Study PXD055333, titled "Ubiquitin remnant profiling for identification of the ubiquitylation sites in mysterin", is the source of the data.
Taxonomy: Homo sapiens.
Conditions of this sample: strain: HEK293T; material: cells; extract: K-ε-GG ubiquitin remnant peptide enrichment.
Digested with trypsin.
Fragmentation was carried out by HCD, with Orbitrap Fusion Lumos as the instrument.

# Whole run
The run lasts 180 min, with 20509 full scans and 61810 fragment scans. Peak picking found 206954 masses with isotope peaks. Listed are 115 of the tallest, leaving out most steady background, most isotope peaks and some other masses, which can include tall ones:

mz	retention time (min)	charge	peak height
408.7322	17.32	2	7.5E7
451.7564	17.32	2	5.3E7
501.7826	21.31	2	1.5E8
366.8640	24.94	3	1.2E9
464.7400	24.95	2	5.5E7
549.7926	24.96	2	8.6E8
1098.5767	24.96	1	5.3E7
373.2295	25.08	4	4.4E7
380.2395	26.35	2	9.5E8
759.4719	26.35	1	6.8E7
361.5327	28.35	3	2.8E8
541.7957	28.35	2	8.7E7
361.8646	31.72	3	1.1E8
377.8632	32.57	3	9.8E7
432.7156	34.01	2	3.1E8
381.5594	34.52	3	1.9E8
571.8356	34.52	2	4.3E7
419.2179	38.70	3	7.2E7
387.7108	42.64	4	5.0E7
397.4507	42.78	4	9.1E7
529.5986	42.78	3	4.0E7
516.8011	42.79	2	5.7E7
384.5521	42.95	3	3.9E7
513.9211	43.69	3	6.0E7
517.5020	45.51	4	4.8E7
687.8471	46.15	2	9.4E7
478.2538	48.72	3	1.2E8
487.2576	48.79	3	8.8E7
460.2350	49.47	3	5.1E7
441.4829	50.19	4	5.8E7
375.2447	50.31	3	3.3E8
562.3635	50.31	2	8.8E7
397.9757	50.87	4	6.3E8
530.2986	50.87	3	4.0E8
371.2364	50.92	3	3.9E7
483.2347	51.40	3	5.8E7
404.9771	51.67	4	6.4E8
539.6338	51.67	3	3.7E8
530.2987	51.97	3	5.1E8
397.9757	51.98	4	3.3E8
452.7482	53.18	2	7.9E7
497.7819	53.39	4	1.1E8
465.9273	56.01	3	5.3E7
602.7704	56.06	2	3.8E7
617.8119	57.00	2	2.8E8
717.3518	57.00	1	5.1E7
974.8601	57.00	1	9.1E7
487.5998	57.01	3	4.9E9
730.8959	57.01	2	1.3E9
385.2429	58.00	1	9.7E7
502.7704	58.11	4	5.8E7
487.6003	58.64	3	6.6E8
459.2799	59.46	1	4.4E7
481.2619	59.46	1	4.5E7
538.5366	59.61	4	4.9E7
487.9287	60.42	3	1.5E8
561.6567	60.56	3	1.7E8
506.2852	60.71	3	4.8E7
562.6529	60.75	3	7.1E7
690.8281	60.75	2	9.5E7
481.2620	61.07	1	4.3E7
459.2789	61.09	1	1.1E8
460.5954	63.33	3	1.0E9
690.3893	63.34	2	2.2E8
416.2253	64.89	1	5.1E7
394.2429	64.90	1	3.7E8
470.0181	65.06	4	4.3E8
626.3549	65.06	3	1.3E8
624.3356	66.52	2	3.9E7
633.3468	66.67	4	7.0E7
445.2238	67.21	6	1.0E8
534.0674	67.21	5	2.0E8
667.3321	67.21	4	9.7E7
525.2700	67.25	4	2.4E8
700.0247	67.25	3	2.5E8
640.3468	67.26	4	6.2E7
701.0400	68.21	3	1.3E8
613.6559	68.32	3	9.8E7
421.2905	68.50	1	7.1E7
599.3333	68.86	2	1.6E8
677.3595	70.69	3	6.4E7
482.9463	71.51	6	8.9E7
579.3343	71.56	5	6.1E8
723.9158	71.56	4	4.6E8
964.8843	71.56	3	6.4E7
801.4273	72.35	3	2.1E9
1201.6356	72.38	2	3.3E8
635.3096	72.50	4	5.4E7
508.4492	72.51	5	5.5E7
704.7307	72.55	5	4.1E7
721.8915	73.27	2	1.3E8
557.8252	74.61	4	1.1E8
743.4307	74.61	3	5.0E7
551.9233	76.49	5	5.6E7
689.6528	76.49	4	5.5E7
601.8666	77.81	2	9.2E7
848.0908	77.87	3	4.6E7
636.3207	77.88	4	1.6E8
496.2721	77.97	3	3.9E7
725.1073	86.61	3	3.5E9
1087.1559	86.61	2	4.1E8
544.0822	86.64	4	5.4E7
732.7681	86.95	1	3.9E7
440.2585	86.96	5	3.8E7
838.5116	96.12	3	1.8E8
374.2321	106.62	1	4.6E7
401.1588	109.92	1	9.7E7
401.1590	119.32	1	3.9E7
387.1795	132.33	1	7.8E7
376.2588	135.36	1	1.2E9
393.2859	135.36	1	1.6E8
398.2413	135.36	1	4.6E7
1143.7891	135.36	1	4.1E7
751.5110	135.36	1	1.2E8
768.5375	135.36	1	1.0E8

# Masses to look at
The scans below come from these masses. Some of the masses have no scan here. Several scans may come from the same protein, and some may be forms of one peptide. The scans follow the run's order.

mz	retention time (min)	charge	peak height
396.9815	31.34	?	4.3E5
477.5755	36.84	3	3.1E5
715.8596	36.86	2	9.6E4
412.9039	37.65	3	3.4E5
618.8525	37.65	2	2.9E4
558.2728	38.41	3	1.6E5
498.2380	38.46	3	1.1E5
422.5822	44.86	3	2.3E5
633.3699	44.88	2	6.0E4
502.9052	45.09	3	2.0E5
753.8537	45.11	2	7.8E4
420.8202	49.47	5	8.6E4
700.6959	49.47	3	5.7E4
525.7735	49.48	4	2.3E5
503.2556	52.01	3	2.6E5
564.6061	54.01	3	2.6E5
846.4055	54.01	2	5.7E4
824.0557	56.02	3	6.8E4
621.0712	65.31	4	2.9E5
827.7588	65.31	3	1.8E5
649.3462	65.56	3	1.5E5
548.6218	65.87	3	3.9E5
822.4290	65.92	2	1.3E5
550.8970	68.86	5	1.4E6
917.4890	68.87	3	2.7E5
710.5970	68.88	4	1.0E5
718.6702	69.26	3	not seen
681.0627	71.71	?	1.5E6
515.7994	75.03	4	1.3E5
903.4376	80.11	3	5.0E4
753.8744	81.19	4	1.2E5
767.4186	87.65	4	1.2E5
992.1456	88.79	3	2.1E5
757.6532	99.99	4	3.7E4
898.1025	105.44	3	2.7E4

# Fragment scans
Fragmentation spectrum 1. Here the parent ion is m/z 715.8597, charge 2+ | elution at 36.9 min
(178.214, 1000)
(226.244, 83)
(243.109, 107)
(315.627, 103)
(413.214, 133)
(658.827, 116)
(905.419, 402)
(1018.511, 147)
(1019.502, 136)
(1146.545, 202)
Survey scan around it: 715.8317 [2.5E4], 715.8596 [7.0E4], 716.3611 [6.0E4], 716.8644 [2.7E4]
Match: VANQIK[+114.0429]EEEEK, fairly confident, 85% / VANQIKEEEEK[+114.0429], doubtful, 5%
The doubt is over which residue is modified.
Marked peaks for the first candidate: 905.419 [y6]; 1018.511 [y7]; 1146.545 [y8]; 413.214 [b4]

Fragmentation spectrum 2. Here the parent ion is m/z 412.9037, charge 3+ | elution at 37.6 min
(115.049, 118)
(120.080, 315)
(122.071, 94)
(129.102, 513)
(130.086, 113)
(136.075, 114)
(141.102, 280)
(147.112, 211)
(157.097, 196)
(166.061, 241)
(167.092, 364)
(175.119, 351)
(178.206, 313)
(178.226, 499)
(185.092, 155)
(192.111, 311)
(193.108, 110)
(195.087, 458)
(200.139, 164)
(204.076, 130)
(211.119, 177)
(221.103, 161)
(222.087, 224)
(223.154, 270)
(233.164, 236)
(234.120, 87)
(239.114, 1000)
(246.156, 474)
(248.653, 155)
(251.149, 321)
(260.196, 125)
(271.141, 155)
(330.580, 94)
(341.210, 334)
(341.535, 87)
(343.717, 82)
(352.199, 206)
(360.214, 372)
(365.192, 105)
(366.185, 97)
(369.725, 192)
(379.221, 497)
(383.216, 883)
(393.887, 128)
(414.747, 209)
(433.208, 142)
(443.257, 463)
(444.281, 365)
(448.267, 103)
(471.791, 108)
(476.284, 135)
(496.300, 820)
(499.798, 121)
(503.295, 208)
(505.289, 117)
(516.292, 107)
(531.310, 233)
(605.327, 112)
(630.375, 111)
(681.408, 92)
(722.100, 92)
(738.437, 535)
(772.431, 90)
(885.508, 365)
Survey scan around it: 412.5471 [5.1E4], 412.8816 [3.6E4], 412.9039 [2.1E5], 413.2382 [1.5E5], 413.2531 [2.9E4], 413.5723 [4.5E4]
Match: THIFK[+114.0429]IHAR, confident, 99%
Marked peaks: 175.119 [y1]; 246.156 [y2]; 383.216 [y3]; 192.111 [y3^2+]; 496.300 [y4]; 248.653 [y4^2+]; 738.437 [y5]; 369.725 [y5^2+]; 885.508 [y6]; 443.257 [y6^2+]; 499.798 [y7^2+]; 379.221 [y8^3+]; 239.114 [b2]; 352.199 [b3]; 366.185 [y3-NH3]; 221.103 [b2-H2O]; 211.119 [a2]; 223.154 [int(HI-CO)]; 251.149 [int(HI)]; 503.295 [int(IFK[+114.0429])]; 120.080 [immonium F]

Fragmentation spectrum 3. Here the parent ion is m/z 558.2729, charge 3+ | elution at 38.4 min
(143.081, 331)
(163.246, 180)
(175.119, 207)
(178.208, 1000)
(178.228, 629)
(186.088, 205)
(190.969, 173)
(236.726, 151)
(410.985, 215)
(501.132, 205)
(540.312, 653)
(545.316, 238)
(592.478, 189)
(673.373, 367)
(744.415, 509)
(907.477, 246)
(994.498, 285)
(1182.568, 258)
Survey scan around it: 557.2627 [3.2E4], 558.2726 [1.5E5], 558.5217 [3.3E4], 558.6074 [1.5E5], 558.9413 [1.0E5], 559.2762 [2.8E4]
Match: AAGQYSTSYAQQK[+114.0429]R, confident, 99%
Marked peaks: 175.119 [y1]; 545.316 [y3]; 673.373 [y4]; 744.415 [y5]; 907.477 [y6]; 994.498 [y7]; 143.081 [b2]; 186.088 [int(GQ)]

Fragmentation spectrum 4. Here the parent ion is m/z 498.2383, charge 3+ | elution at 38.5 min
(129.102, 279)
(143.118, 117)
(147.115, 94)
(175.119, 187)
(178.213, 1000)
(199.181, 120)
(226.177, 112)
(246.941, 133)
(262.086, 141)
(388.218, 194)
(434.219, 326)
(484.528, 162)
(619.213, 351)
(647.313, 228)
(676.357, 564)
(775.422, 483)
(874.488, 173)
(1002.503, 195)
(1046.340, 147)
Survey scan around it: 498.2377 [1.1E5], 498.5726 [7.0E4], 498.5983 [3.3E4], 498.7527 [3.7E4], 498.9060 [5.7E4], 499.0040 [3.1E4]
Match: TC[+57.0215]NNEVVK[+114.0429]MQR, confident, 99%
Marked peaks: 175.119 [y1]; 434.219 [y3]; 676.357 [y4]; 775.422 [y5]; 388.218 [y5^2+]; 874.488 [y6]; 262.086 [b2]; 619.213 [b5]

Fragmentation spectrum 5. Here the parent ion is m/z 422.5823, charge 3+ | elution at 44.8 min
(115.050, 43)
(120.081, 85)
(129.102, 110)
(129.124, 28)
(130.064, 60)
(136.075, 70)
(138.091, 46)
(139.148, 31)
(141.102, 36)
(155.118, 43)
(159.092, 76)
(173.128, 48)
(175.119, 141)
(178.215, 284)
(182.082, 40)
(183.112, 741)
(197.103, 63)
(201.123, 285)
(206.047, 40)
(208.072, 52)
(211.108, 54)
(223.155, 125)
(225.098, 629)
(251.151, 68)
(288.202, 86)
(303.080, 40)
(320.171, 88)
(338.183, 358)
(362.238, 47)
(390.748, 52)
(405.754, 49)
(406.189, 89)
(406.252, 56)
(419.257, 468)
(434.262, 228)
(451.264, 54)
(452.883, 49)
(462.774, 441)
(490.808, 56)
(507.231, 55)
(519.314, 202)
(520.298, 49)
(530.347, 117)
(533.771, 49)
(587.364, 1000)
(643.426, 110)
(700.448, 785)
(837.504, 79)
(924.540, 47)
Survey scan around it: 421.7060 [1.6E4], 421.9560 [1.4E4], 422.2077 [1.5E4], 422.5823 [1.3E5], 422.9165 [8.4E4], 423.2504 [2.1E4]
Match: EVISHIGK[+114.0429]LR, confident, 99%
Marked peaks: 175.119 [y1]; 288.202 [y2]; 530.347 [y3]; 587.364 [y4]; 700.448 [y5]; 837.504 [y6]; 419.257 [y6^2+]; 924.540 [y7]; 462.774 [y7^2+]; 519.314 [y8^2+]; 211.108 [b2-H2O]; 201.123 [a2]; 197.103 [int(SH-CO)]; 223.155 [int(HI-CO)]; 225.098 [int(SH)]; 251.151 [int(HI)]; 320.171 [int(ISH-H2O)]; 338.183 [int(ISH)]; 451.264 [int(ISHI)]

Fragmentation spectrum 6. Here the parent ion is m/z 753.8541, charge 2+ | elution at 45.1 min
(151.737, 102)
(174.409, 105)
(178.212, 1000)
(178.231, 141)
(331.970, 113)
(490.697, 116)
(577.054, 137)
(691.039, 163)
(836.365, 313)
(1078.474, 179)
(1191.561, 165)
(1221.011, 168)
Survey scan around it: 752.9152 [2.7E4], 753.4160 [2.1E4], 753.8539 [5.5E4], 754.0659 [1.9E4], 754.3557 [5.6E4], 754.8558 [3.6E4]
Match: EWLK[+114.0429]DTC[+57.0215]GANAK, fairly confident, 85%
Marked peaks: 836.365 [y8]; 1078.474 [y9]; 1191.561 [y10]

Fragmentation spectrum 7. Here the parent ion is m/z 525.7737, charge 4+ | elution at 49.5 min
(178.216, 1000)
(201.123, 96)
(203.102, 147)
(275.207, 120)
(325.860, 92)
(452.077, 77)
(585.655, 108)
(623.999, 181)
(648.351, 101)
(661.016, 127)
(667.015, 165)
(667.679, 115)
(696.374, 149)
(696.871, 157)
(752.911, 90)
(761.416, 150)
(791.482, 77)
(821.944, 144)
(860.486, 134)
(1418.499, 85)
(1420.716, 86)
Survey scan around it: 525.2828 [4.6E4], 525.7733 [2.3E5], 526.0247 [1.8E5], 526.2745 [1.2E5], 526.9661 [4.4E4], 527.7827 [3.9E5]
Match: TEDIHLFQQQVK[+114.0429]EDKK, fairly confident, 90% / TEDIHLFQQQVKEDK[+114.0429]K, doubtful, 5%
The doubt is over which residue is modified.
Marked peaks for the first candidate: 275.207 [y2]; 761.416 [y5]; 860.486 [y6]; 696.374 [y10^2+]; 752.911 [y11^2+]; 585.655 [y13^3+]; 623.999 [y14^3+]; 667.015 [y15^3+]; 203.102 [a2]; 696.871 [y10^2+ iso1]

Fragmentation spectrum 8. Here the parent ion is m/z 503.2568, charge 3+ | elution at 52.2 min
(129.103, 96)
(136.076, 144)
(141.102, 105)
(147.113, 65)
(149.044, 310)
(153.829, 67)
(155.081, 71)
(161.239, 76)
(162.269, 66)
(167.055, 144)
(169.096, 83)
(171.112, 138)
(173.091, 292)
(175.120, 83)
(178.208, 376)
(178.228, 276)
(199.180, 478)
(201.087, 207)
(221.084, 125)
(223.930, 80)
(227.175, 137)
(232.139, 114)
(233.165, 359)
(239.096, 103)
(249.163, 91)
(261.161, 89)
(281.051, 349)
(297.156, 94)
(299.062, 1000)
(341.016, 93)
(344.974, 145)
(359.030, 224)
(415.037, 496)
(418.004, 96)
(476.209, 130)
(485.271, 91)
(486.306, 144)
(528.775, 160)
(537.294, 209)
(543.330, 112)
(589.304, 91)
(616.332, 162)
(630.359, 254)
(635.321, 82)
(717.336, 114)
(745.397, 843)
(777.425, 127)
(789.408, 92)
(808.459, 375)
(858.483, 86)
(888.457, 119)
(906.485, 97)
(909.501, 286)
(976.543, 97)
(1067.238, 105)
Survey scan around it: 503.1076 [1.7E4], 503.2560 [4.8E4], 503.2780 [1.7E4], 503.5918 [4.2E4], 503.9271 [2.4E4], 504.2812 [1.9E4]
Match: AEFSPAQFSGPK[+114.0429]K, confident, 98%
Marked peaks: 147.113 [y1]; 486.306 [y3]; 543.330 [y4]; 630.359 [y5]; 777.425 [y6]; 537.294 [y9^2+]; 201.087 [b2]; 129.103 [y1-H2O]; 888.457 [y7-NH3]; 528.775 [y9-NH3^2+]; 173.091 [a2]

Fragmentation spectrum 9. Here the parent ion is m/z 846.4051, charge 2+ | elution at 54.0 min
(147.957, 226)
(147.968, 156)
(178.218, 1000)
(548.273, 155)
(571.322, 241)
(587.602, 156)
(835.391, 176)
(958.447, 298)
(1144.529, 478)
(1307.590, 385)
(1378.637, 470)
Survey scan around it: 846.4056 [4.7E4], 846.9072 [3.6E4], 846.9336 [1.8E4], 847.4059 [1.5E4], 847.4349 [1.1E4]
Match: K[+114.0429]AAYWEEEPAEVR, fairly confident, 90%
Marked peaks: 571.322 [y5]; 958.447 [y8]; 1144.529 [y9]; 1307.590 [y10]; 1378.637 [y11]

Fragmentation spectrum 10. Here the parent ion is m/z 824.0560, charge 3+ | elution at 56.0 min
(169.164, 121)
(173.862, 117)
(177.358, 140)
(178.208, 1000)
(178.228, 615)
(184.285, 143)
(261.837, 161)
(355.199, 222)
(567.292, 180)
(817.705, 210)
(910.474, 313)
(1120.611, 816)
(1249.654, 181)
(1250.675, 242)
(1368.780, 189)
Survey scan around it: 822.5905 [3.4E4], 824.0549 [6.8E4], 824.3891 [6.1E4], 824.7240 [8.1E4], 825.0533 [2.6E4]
Match: EGTIC[+57.0215]TESSQQEPITK[+114.0429]SGFTR, tentative, 60%
Marked peaks: 567.292 [y5]; 910.474 [y7]; 1120.611 [y9]; 1249.654 [y10]

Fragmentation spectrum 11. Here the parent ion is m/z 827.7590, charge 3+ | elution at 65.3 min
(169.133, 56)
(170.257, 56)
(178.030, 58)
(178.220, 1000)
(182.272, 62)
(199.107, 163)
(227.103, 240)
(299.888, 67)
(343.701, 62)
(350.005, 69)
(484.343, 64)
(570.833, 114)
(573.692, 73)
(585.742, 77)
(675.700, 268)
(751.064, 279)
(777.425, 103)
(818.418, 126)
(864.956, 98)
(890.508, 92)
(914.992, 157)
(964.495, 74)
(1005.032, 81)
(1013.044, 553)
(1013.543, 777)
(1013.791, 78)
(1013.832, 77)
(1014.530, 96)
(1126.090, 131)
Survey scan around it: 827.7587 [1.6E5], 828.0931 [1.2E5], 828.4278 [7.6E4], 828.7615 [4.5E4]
Match: ETPEPVTK[+114.0429]TEDIHLFQQQVK, fairly confident, 90%
Marked peaks: 777.425 [y6]; 890.508 [y7]; 570.833 [y9^2+]; 914.992 [y14^2+]; 1013.044 [y16^2+]; 1126.090 [y18^2+]; 751.064 [y18^3+]; 1013.543 [y16^2+ iso1]

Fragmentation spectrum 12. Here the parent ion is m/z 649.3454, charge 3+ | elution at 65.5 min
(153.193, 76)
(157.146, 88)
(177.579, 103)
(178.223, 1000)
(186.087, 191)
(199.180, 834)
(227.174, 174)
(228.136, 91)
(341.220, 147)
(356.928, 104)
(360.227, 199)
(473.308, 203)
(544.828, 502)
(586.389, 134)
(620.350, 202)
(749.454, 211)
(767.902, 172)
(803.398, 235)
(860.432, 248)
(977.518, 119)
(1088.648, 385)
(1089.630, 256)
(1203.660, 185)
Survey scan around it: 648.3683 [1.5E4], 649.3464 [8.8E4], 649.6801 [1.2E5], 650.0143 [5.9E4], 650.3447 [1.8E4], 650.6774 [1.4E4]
Match: IINADSEDPK[+114.0429]YIINVK, confident, 99%
Marked peaks: 360.227 [y3]; 473.308 [y4]; 586.389 [y5]; 749.454 [y6]; 1088.648 [y8]; 544.828 [y8^2+]; 1203.660 [y9]; 767.902 [y12^2+]; 803.398 [y13^2+]; 860.432 [y14^2+]; 227.174 [b2]; 341.220 [b3]; 199.180 [a2]; 186.087 [int(NA)]; 228.136 [int(IN)]

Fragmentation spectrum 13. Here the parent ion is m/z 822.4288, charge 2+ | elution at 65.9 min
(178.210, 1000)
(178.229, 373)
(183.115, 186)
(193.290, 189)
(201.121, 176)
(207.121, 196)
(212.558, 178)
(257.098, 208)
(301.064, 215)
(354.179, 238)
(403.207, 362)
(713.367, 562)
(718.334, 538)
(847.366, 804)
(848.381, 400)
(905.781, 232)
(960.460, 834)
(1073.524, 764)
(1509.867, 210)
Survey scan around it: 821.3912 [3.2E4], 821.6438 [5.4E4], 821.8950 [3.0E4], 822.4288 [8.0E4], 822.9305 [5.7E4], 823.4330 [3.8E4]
Match: SIQK[+114.0429]LIEWENNR, confident, 99%
Marked peaks: 403.207 [y3]; 718.334 [y5]; 847.366 [y6]; 960.460 [y7]; 1073.524 [y8]; 201.121 [b2]; 713.367 [y10-H2O^2+]; 183.115 [b2-H2O]

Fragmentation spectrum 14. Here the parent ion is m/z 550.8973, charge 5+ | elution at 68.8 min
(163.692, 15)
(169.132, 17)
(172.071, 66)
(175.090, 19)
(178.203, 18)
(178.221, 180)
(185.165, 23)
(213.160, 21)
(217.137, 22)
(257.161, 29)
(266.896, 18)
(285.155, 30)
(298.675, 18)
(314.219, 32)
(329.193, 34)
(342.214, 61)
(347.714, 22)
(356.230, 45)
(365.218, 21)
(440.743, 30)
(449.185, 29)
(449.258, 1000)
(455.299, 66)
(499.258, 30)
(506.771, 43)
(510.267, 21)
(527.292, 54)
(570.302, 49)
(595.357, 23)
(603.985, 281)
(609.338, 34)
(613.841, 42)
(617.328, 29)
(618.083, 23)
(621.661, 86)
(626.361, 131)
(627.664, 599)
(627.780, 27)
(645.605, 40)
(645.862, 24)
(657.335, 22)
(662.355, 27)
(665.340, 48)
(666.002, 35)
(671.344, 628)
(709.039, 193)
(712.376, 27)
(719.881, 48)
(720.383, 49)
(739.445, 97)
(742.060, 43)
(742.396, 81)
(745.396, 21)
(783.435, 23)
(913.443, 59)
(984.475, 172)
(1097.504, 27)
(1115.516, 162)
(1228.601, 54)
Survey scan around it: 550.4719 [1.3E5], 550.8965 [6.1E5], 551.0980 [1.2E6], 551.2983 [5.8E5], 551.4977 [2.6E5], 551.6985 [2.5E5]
Match: GNIK[+114.0429]VLMATNRPDTLDPALMRPGR, confident, 99%
Marked peaks: 329.193 [y3]; 449.258 [y8^2+]; 506.771 [y9^2+]; 613.841 [y11^2+]; 719.881 [y13^2+]; 570.302 [y15^3+]; 603.985 [y16^3+]; 627.664 [y17^3+]; 709.039 [y19^3+]; 742.060 [y20^3+]; 172.071 [b2]; 285.155 [b3]; 527.292 [b4]; 626.361 [b5]; 739.445 [b6]; 712.376 [b19^3+]; 783.435 [y7-NH3]; 440.743 [y8-NH3^2+]; 510.267 [b4-NH3]; 609.338 [b5-NH3]; 257.161 [a3]; 185.165 [int(VL-CO)]; 213.160 [int(VL)]; 314.219 [int(K[+114.0429]V-CO)]; 342.214 [int(K[+114.0429]V)]; 356.230 [int(IK[+114.0429])]; 455.299 [int(IK[+114.0429]V)]; 720.383 [y13^2+ iso1]; 742.396 [y20^3+ iso1]

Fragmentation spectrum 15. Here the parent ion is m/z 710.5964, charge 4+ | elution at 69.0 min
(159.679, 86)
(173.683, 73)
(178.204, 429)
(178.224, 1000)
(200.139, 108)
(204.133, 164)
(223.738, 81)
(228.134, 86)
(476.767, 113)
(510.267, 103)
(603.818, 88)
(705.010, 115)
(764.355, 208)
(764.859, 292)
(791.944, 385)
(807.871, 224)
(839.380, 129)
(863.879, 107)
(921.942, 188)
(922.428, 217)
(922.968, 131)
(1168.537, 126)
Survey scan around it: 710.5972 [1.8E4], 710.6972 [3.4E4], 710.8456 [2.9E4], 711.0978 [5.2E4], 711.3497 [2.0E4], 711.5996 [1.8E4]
Match: QVVEAEK[+114.0429]VVESPDFSK[+114.0429]DEDYLGK, doubtful, 35%
Marked peaks: 204.133 [y2]; 839.380 [y7]; 1168.537 [y9]; 764.355 [y12^2+]; 807.871 [y13^2+]; 228.134 [b2]; 863.879 [y14-NH3^2+]; 200.139 [a2]; 764.859 [y12^2+ iso1]

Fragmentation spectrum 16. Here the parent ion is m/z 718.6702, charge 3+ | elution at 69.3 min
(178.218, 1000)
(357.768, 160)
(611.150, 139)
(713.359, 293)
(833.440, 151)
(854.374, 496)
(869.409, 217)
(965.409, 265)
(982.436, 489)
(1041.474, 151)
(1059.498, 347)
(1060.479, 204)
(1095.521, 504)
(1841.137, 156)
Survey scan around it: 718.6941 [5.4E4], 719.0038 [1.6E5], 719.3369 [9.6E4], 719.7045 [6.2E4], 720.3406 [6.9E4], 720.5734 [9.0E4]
Match: K[+114.0429]EGGGGISC[+57.0215]VLQDGC[+57.0215]VFEK, tentative, 60%
Marked peaks: 854.374 [y7]; 982.436 [y8]; 1095.521 [y9]; 713.359 [b7]; 1059.498 [b10]; 965.409 [y8-NH3]; 1041.474 [b10-H2O]

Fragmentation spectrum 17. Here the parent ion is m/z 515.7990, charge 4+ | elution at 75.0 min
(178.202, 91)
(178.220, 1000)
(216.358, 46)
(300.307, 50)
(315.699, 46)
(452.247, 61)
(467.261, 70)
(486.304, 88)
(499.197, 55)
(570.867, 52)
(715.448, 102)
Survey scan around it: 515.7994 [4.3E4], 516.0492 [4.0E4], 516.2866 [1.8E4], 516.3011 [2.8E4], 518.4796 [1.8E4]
Match: KIATEKDFLEAVNK[+114.0429]VIK, tentative, 40% / K[+114.0429]IATEKDFLEAVNKVIK, doubtful, 5%
The doubt is over which residue is modified.
Marked peaks for the first candidate: 715.448 [y5]; 467.261 [b8^2+]

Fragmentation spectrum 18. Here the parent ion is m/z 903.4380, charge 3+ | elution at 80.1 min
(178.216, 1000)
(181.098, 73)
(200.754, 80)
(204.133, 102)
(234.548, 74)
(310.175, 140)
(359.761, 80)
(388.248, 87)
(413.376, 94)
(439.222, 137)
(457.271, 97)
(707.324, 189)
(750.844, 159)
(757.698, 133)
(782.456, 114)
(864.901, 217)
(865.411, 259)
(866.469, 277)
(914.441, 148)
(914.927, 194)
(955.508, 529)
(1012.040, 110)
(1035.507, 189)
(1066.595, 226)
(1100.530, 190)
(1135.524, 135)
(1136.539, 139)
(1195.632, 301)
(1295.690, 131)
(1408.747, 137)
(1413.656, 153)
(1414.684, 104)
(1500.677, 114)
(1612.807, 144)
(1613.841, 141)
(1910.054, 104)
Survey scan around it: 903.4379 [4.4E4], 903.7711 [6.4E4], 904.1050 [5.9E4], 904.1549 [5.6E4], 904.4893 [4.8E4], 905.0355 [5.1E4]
Match: [-17.0265]-QVVEAEK[+114.0429]VVESPDFSKDEDYLGK, fairly confident, 90%
Marked peaks: 204.133 [y2]; 1413.656 [y12]; 707.324 [y12^2+]; 1500.677 [y13]; 750.844 [y13^2+]; 864.901 [y15^2+]; 914.441 [y16^2+]; 1035.507 [y17^2+]; 1135.524 [y19^2+]; 310.175 [b3]; 439.222 [b4]

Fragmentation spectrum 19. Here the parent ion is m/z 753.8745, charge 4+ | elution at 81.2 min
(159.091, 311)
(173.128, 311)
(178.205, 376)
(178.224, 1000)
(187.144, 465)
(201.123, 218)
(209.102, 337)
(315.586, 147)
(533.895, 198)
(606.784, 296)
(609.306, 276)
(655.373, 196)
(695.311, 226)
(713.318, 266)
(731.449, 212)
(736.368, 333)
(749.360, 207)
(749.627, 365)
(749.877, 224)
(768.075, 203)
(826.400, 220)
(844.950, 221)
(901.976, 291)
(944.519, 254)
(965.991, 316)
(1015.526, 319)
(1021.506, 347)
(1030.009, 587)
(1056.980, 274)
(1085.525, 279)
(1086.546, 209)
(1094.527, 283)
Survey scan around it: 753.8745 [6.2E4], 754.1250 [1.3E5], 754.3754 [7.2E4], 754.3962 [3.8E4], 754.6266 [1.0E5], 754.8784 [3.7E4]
Match: AHTSSTQLQEELEK[+114.0429]VANQIKEEEEK, tentative, 60% / AHTSSTQLQEELEKVANQIK[+114.0429]EEEEK, doubtful, 20% / AHTSSTQLQEELEKVANQIKEEEEK[+114.0429], doubtful, 10%
The doubt is over which residue is modified.
Marked peaks for the first candidate: 609.306 [y10^2+]; 1030.009 [y16^2+]; 209.102 [b2]; 713.318 [b7]; 826.400 [b8]; 606.784 [b11^2+]; 1021.506 [y16-NH3^2+]; 1085.525 [y17-NH3^2+]; 695.311 [b7-H2O]; 749.360 [prec-H2O^4+]

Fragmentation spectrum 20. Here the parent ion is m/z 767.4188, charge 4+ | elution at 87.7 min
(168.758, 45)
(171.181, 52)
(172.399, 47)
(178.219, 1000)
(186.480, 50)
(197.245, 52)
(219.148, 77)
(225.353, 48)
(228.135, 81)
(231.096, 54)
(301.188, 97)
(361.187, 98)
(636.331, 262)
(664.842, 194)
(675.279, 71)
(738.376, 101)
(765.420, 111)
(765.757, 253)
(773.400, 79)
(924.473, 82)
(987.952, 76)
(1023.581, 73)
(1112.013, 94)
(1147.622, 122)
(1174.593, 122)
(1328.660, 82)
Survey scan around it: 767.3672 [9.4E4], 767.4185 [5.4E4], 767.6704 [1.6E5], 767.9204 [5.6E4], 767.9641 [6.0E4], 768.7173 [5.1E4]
Match: FVNLGIEPPK[+114.0429]GVLLFGPPGTGK[+114.0429]TLC[+57.0215]AR, doubtful, 30%
Marked peaks: 1174.593 [y10]; 636.331 [y11^2+]; 664.842 [y12^2+]; 738.376 [y13^2+]; 1147.622 [y20^2+]; 765.420 [y20^3+]; 361.187 [b3]; 219.148 [a2]; 765.757 [y20^3+ iso1]

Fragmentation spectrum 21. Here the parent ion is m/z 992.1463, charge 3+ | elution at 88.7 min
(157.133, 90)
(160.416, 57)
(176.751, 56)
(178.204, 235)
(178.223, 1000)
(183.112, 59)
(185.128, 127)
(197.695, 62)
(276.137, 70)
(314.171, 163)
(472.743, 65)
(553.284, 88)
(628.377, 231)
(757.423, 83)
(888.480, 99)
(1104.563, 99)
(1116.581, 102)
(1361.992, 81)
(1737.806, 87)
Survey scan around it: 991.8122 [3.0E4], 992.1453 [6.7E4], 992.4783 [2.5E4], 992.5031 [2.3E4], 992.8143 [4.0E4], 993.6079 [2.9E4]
Match: no confident match

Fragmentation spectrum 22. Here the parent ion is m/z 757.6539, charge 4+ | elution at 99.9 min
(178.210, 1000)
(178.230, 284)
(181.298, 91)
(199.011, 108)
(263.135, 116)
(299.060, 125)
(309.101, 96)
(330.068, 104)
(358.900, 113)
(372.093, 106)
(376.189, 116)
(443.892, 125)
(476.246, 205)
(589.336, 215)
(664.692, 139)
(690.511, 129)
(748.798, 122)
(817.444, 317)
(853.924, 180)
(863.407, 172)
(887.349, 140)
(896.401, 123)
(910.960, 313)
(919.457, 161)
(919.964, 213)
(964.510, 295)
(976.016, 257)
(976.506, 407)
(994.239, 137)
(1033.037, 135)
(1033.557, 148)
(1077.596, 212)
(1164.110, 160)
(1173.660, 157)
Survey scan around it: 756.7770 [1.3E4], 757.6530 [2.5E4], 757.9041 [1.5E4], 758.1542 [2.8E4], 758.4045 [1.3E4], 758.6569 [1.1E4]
Match: NPDFK[+114.0429]GGVSVAGHSLGSLILFDILSNQK, tentative, 60%
Marked peaks: 476.246 [y4]; 589.336 [y5]; 817.444 [y7]; 964.510 [y8]; 1077.596 [y9]; 919.457 [b18^2+]; 976.016 [b19^2+]; 1173.660 [y10-NH3]; 853.924 [b17-H2O^2+]; 910.960 [b18-NH3^2+]; 376.189 [int(LFD)]; 919.964 [b18^2+ iso1]

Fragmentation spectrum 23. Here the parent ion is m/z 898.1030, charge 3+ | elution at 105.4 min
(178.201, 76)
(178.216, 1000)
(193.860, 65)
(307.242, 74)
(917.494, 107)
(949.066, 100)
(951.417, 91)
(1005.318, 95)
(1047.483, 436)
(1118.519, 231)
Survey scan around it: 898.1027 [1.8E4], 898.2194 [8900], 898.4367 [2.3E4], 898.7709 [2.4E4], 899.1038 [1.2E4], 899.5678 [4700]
Match: [-17.0265]-QFAK[+114.0429]FVVDLSDQVAPTDIEEGMR, tentative, 60%
Marked peaks: 1047.483 [y9]; 1118.519 [y10]; 917.494 [b7]

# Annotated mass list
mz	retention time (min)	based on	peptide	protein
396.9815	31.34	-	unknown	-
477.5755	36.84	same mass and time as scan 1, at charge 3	VANQIK[+114.0429]EEEEK (site uncertain)	SEC23IP
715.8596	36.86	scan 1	VANQIK[+114.0429]EEEEK (site uncertain)	SEC23IP
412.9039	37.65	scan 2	THIFK[+114.0429]IHAR	PSMC2
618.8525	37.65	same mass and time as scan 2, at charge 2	THIFK[+114.0429]IHAR	PSMC2
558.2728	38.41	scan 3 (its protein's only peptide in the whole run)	AAGQYSTSYAQQK[+114.0429]R	OPA1 (or a close relative) (rests on one peptide)
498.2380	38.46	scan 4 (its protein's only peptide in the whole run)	TC[+57.0215]NNEVVK[+114.0429]MQR	MED6 (rests on one peptide)
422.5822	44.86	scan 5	EVISHIGK[+114.0429]LR	STX18
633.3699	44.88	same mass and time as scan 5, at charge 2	EVISHIGK[+114.0429]LR	STX18
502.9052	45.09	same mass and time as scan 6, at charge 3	EWLK[+114.0429]DTC[+57.0215]GANAK	BANF1
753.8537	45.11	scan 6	EWLK[+114.0429]DTC[+57.0215]GANAK	BANF1
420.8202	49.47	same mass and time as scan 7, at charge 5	TEDIHLFQQQVK[+114.0429]EDKK (site uncertain)	C3orf38
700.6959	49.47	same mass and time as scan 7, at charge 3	TEDIHLFQQQVK[+114.0429]EDKK (site uncertain)	C3orf38
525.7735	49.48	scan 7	TEDIHLFQQQVK[+114.0429]EDKK (site uncertain)	C3orf38
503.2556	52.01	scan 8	AEFSPAQFSGPK[+114.0429]K	RNF10
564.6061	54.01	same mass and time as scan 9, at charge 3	K[+114.0429]AAYWEEEPAEVR	SEC23IP
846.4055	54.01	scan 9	K[+114.0429]AAYWEEEPAEVR	SEC23IP
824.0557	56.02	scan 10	EGTIC[+57.0215]TESSQQEPITK[+114.0429]SGFTR (uncertain)	RNF10, if the peptide is right
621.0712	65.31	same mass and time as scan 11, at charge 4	ETPEPVTK[+114.0429]TEDIHLFQQQVK	C3orf38
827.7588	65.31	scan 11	ETPEPVTK[+114.0429]TEDIHLFQQQVK	C3orf38
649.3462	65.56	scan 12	IINADSEDPK[+114.0429]YIINVK	PSMC2
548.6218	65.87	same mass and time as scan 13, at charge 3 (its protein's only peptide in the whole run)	SIQK[+114.0429]LIEWENNR	CHIC1 (rests on one peptide)
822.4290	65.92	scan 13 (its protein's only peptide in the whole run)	SIQK[+114.0429]LIEWENNR	CHIC1 (rests on one peptide)
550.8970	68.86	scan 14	GNIK[+114.0429]VLMATNRPDTLDPALMRPGR	PSMC2
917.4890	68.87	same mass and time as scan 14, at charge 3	GNIK[+114.0429]VLMATNRPDTLDPALMRPGR	PSMC2
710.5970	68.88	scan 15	QVVEAEK[+114.0429]VVESPDFSK[+114.0429]DEDYLGK (only a guess)	SEC23IP, if the peptide is right
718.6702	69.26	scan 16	K[+114.0429]EGGGGISC[+57.0215]VLQDGC[+57.0215]VFEK (uncertain)	CPOX, if the peptide is right
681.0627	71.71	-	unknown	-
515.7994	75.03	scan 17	KIATEKDFLEAVNK[+114.0429]VIK (only a guess)	PSMC2, if the peptide is right
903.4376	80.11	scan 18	[-17.0265]-QVVEAEK[+114.0429]VVESPDFSKDEDYLGK	SEC23IP
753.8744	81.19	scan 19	AHTSSTQLQEELEK[+114.0429]VANQIKEEEEK (site uncertain)	SEC23IP
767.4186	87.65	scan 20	FVNLGIEPPK[+114.0429]GVLLFGPPGTGK[+114.0429]TLC[+57.0215]AR (only a guess)	PSMC2, if the peptide is right
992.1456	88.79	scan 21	unknown	-
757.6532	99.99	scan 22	NPDFK[+114.0429]GGVSVAGHSLGSLILFDILSNQK (uncertain)	SEC23IP, if the peptide is right
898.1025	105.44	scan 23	[-17.0265]-QFAK[+114.0429]FVVDLSDQVAPTDIEEGMR (uncertain)	PSMC2, if the peptide is right

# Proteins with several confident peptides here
- Scans 1, 9, 18 and 19: 4 peptides of SEC23-interacting protein (SEC23IP, Q9Y6Y8). These scans cover residues 329-341 and 891-938 of its 1000 residues. Scans 15 and 22 may belong here too.
- Scans 2, 12 and 14: 3 peptides of 26S proteasome regulatory subunit 7 (PSMC2, P35998). These scans cover residues 101-116, 313-336 and 352-360 of its 433 residues. Scans 17, 20 and 23 may belong here too.
- Scans 7 and 11: 2 peptides of Uncharacterized protein C3orf38 (C3orf38, Q5JPI3). These scans cover residues 109-132 of its 329 residues.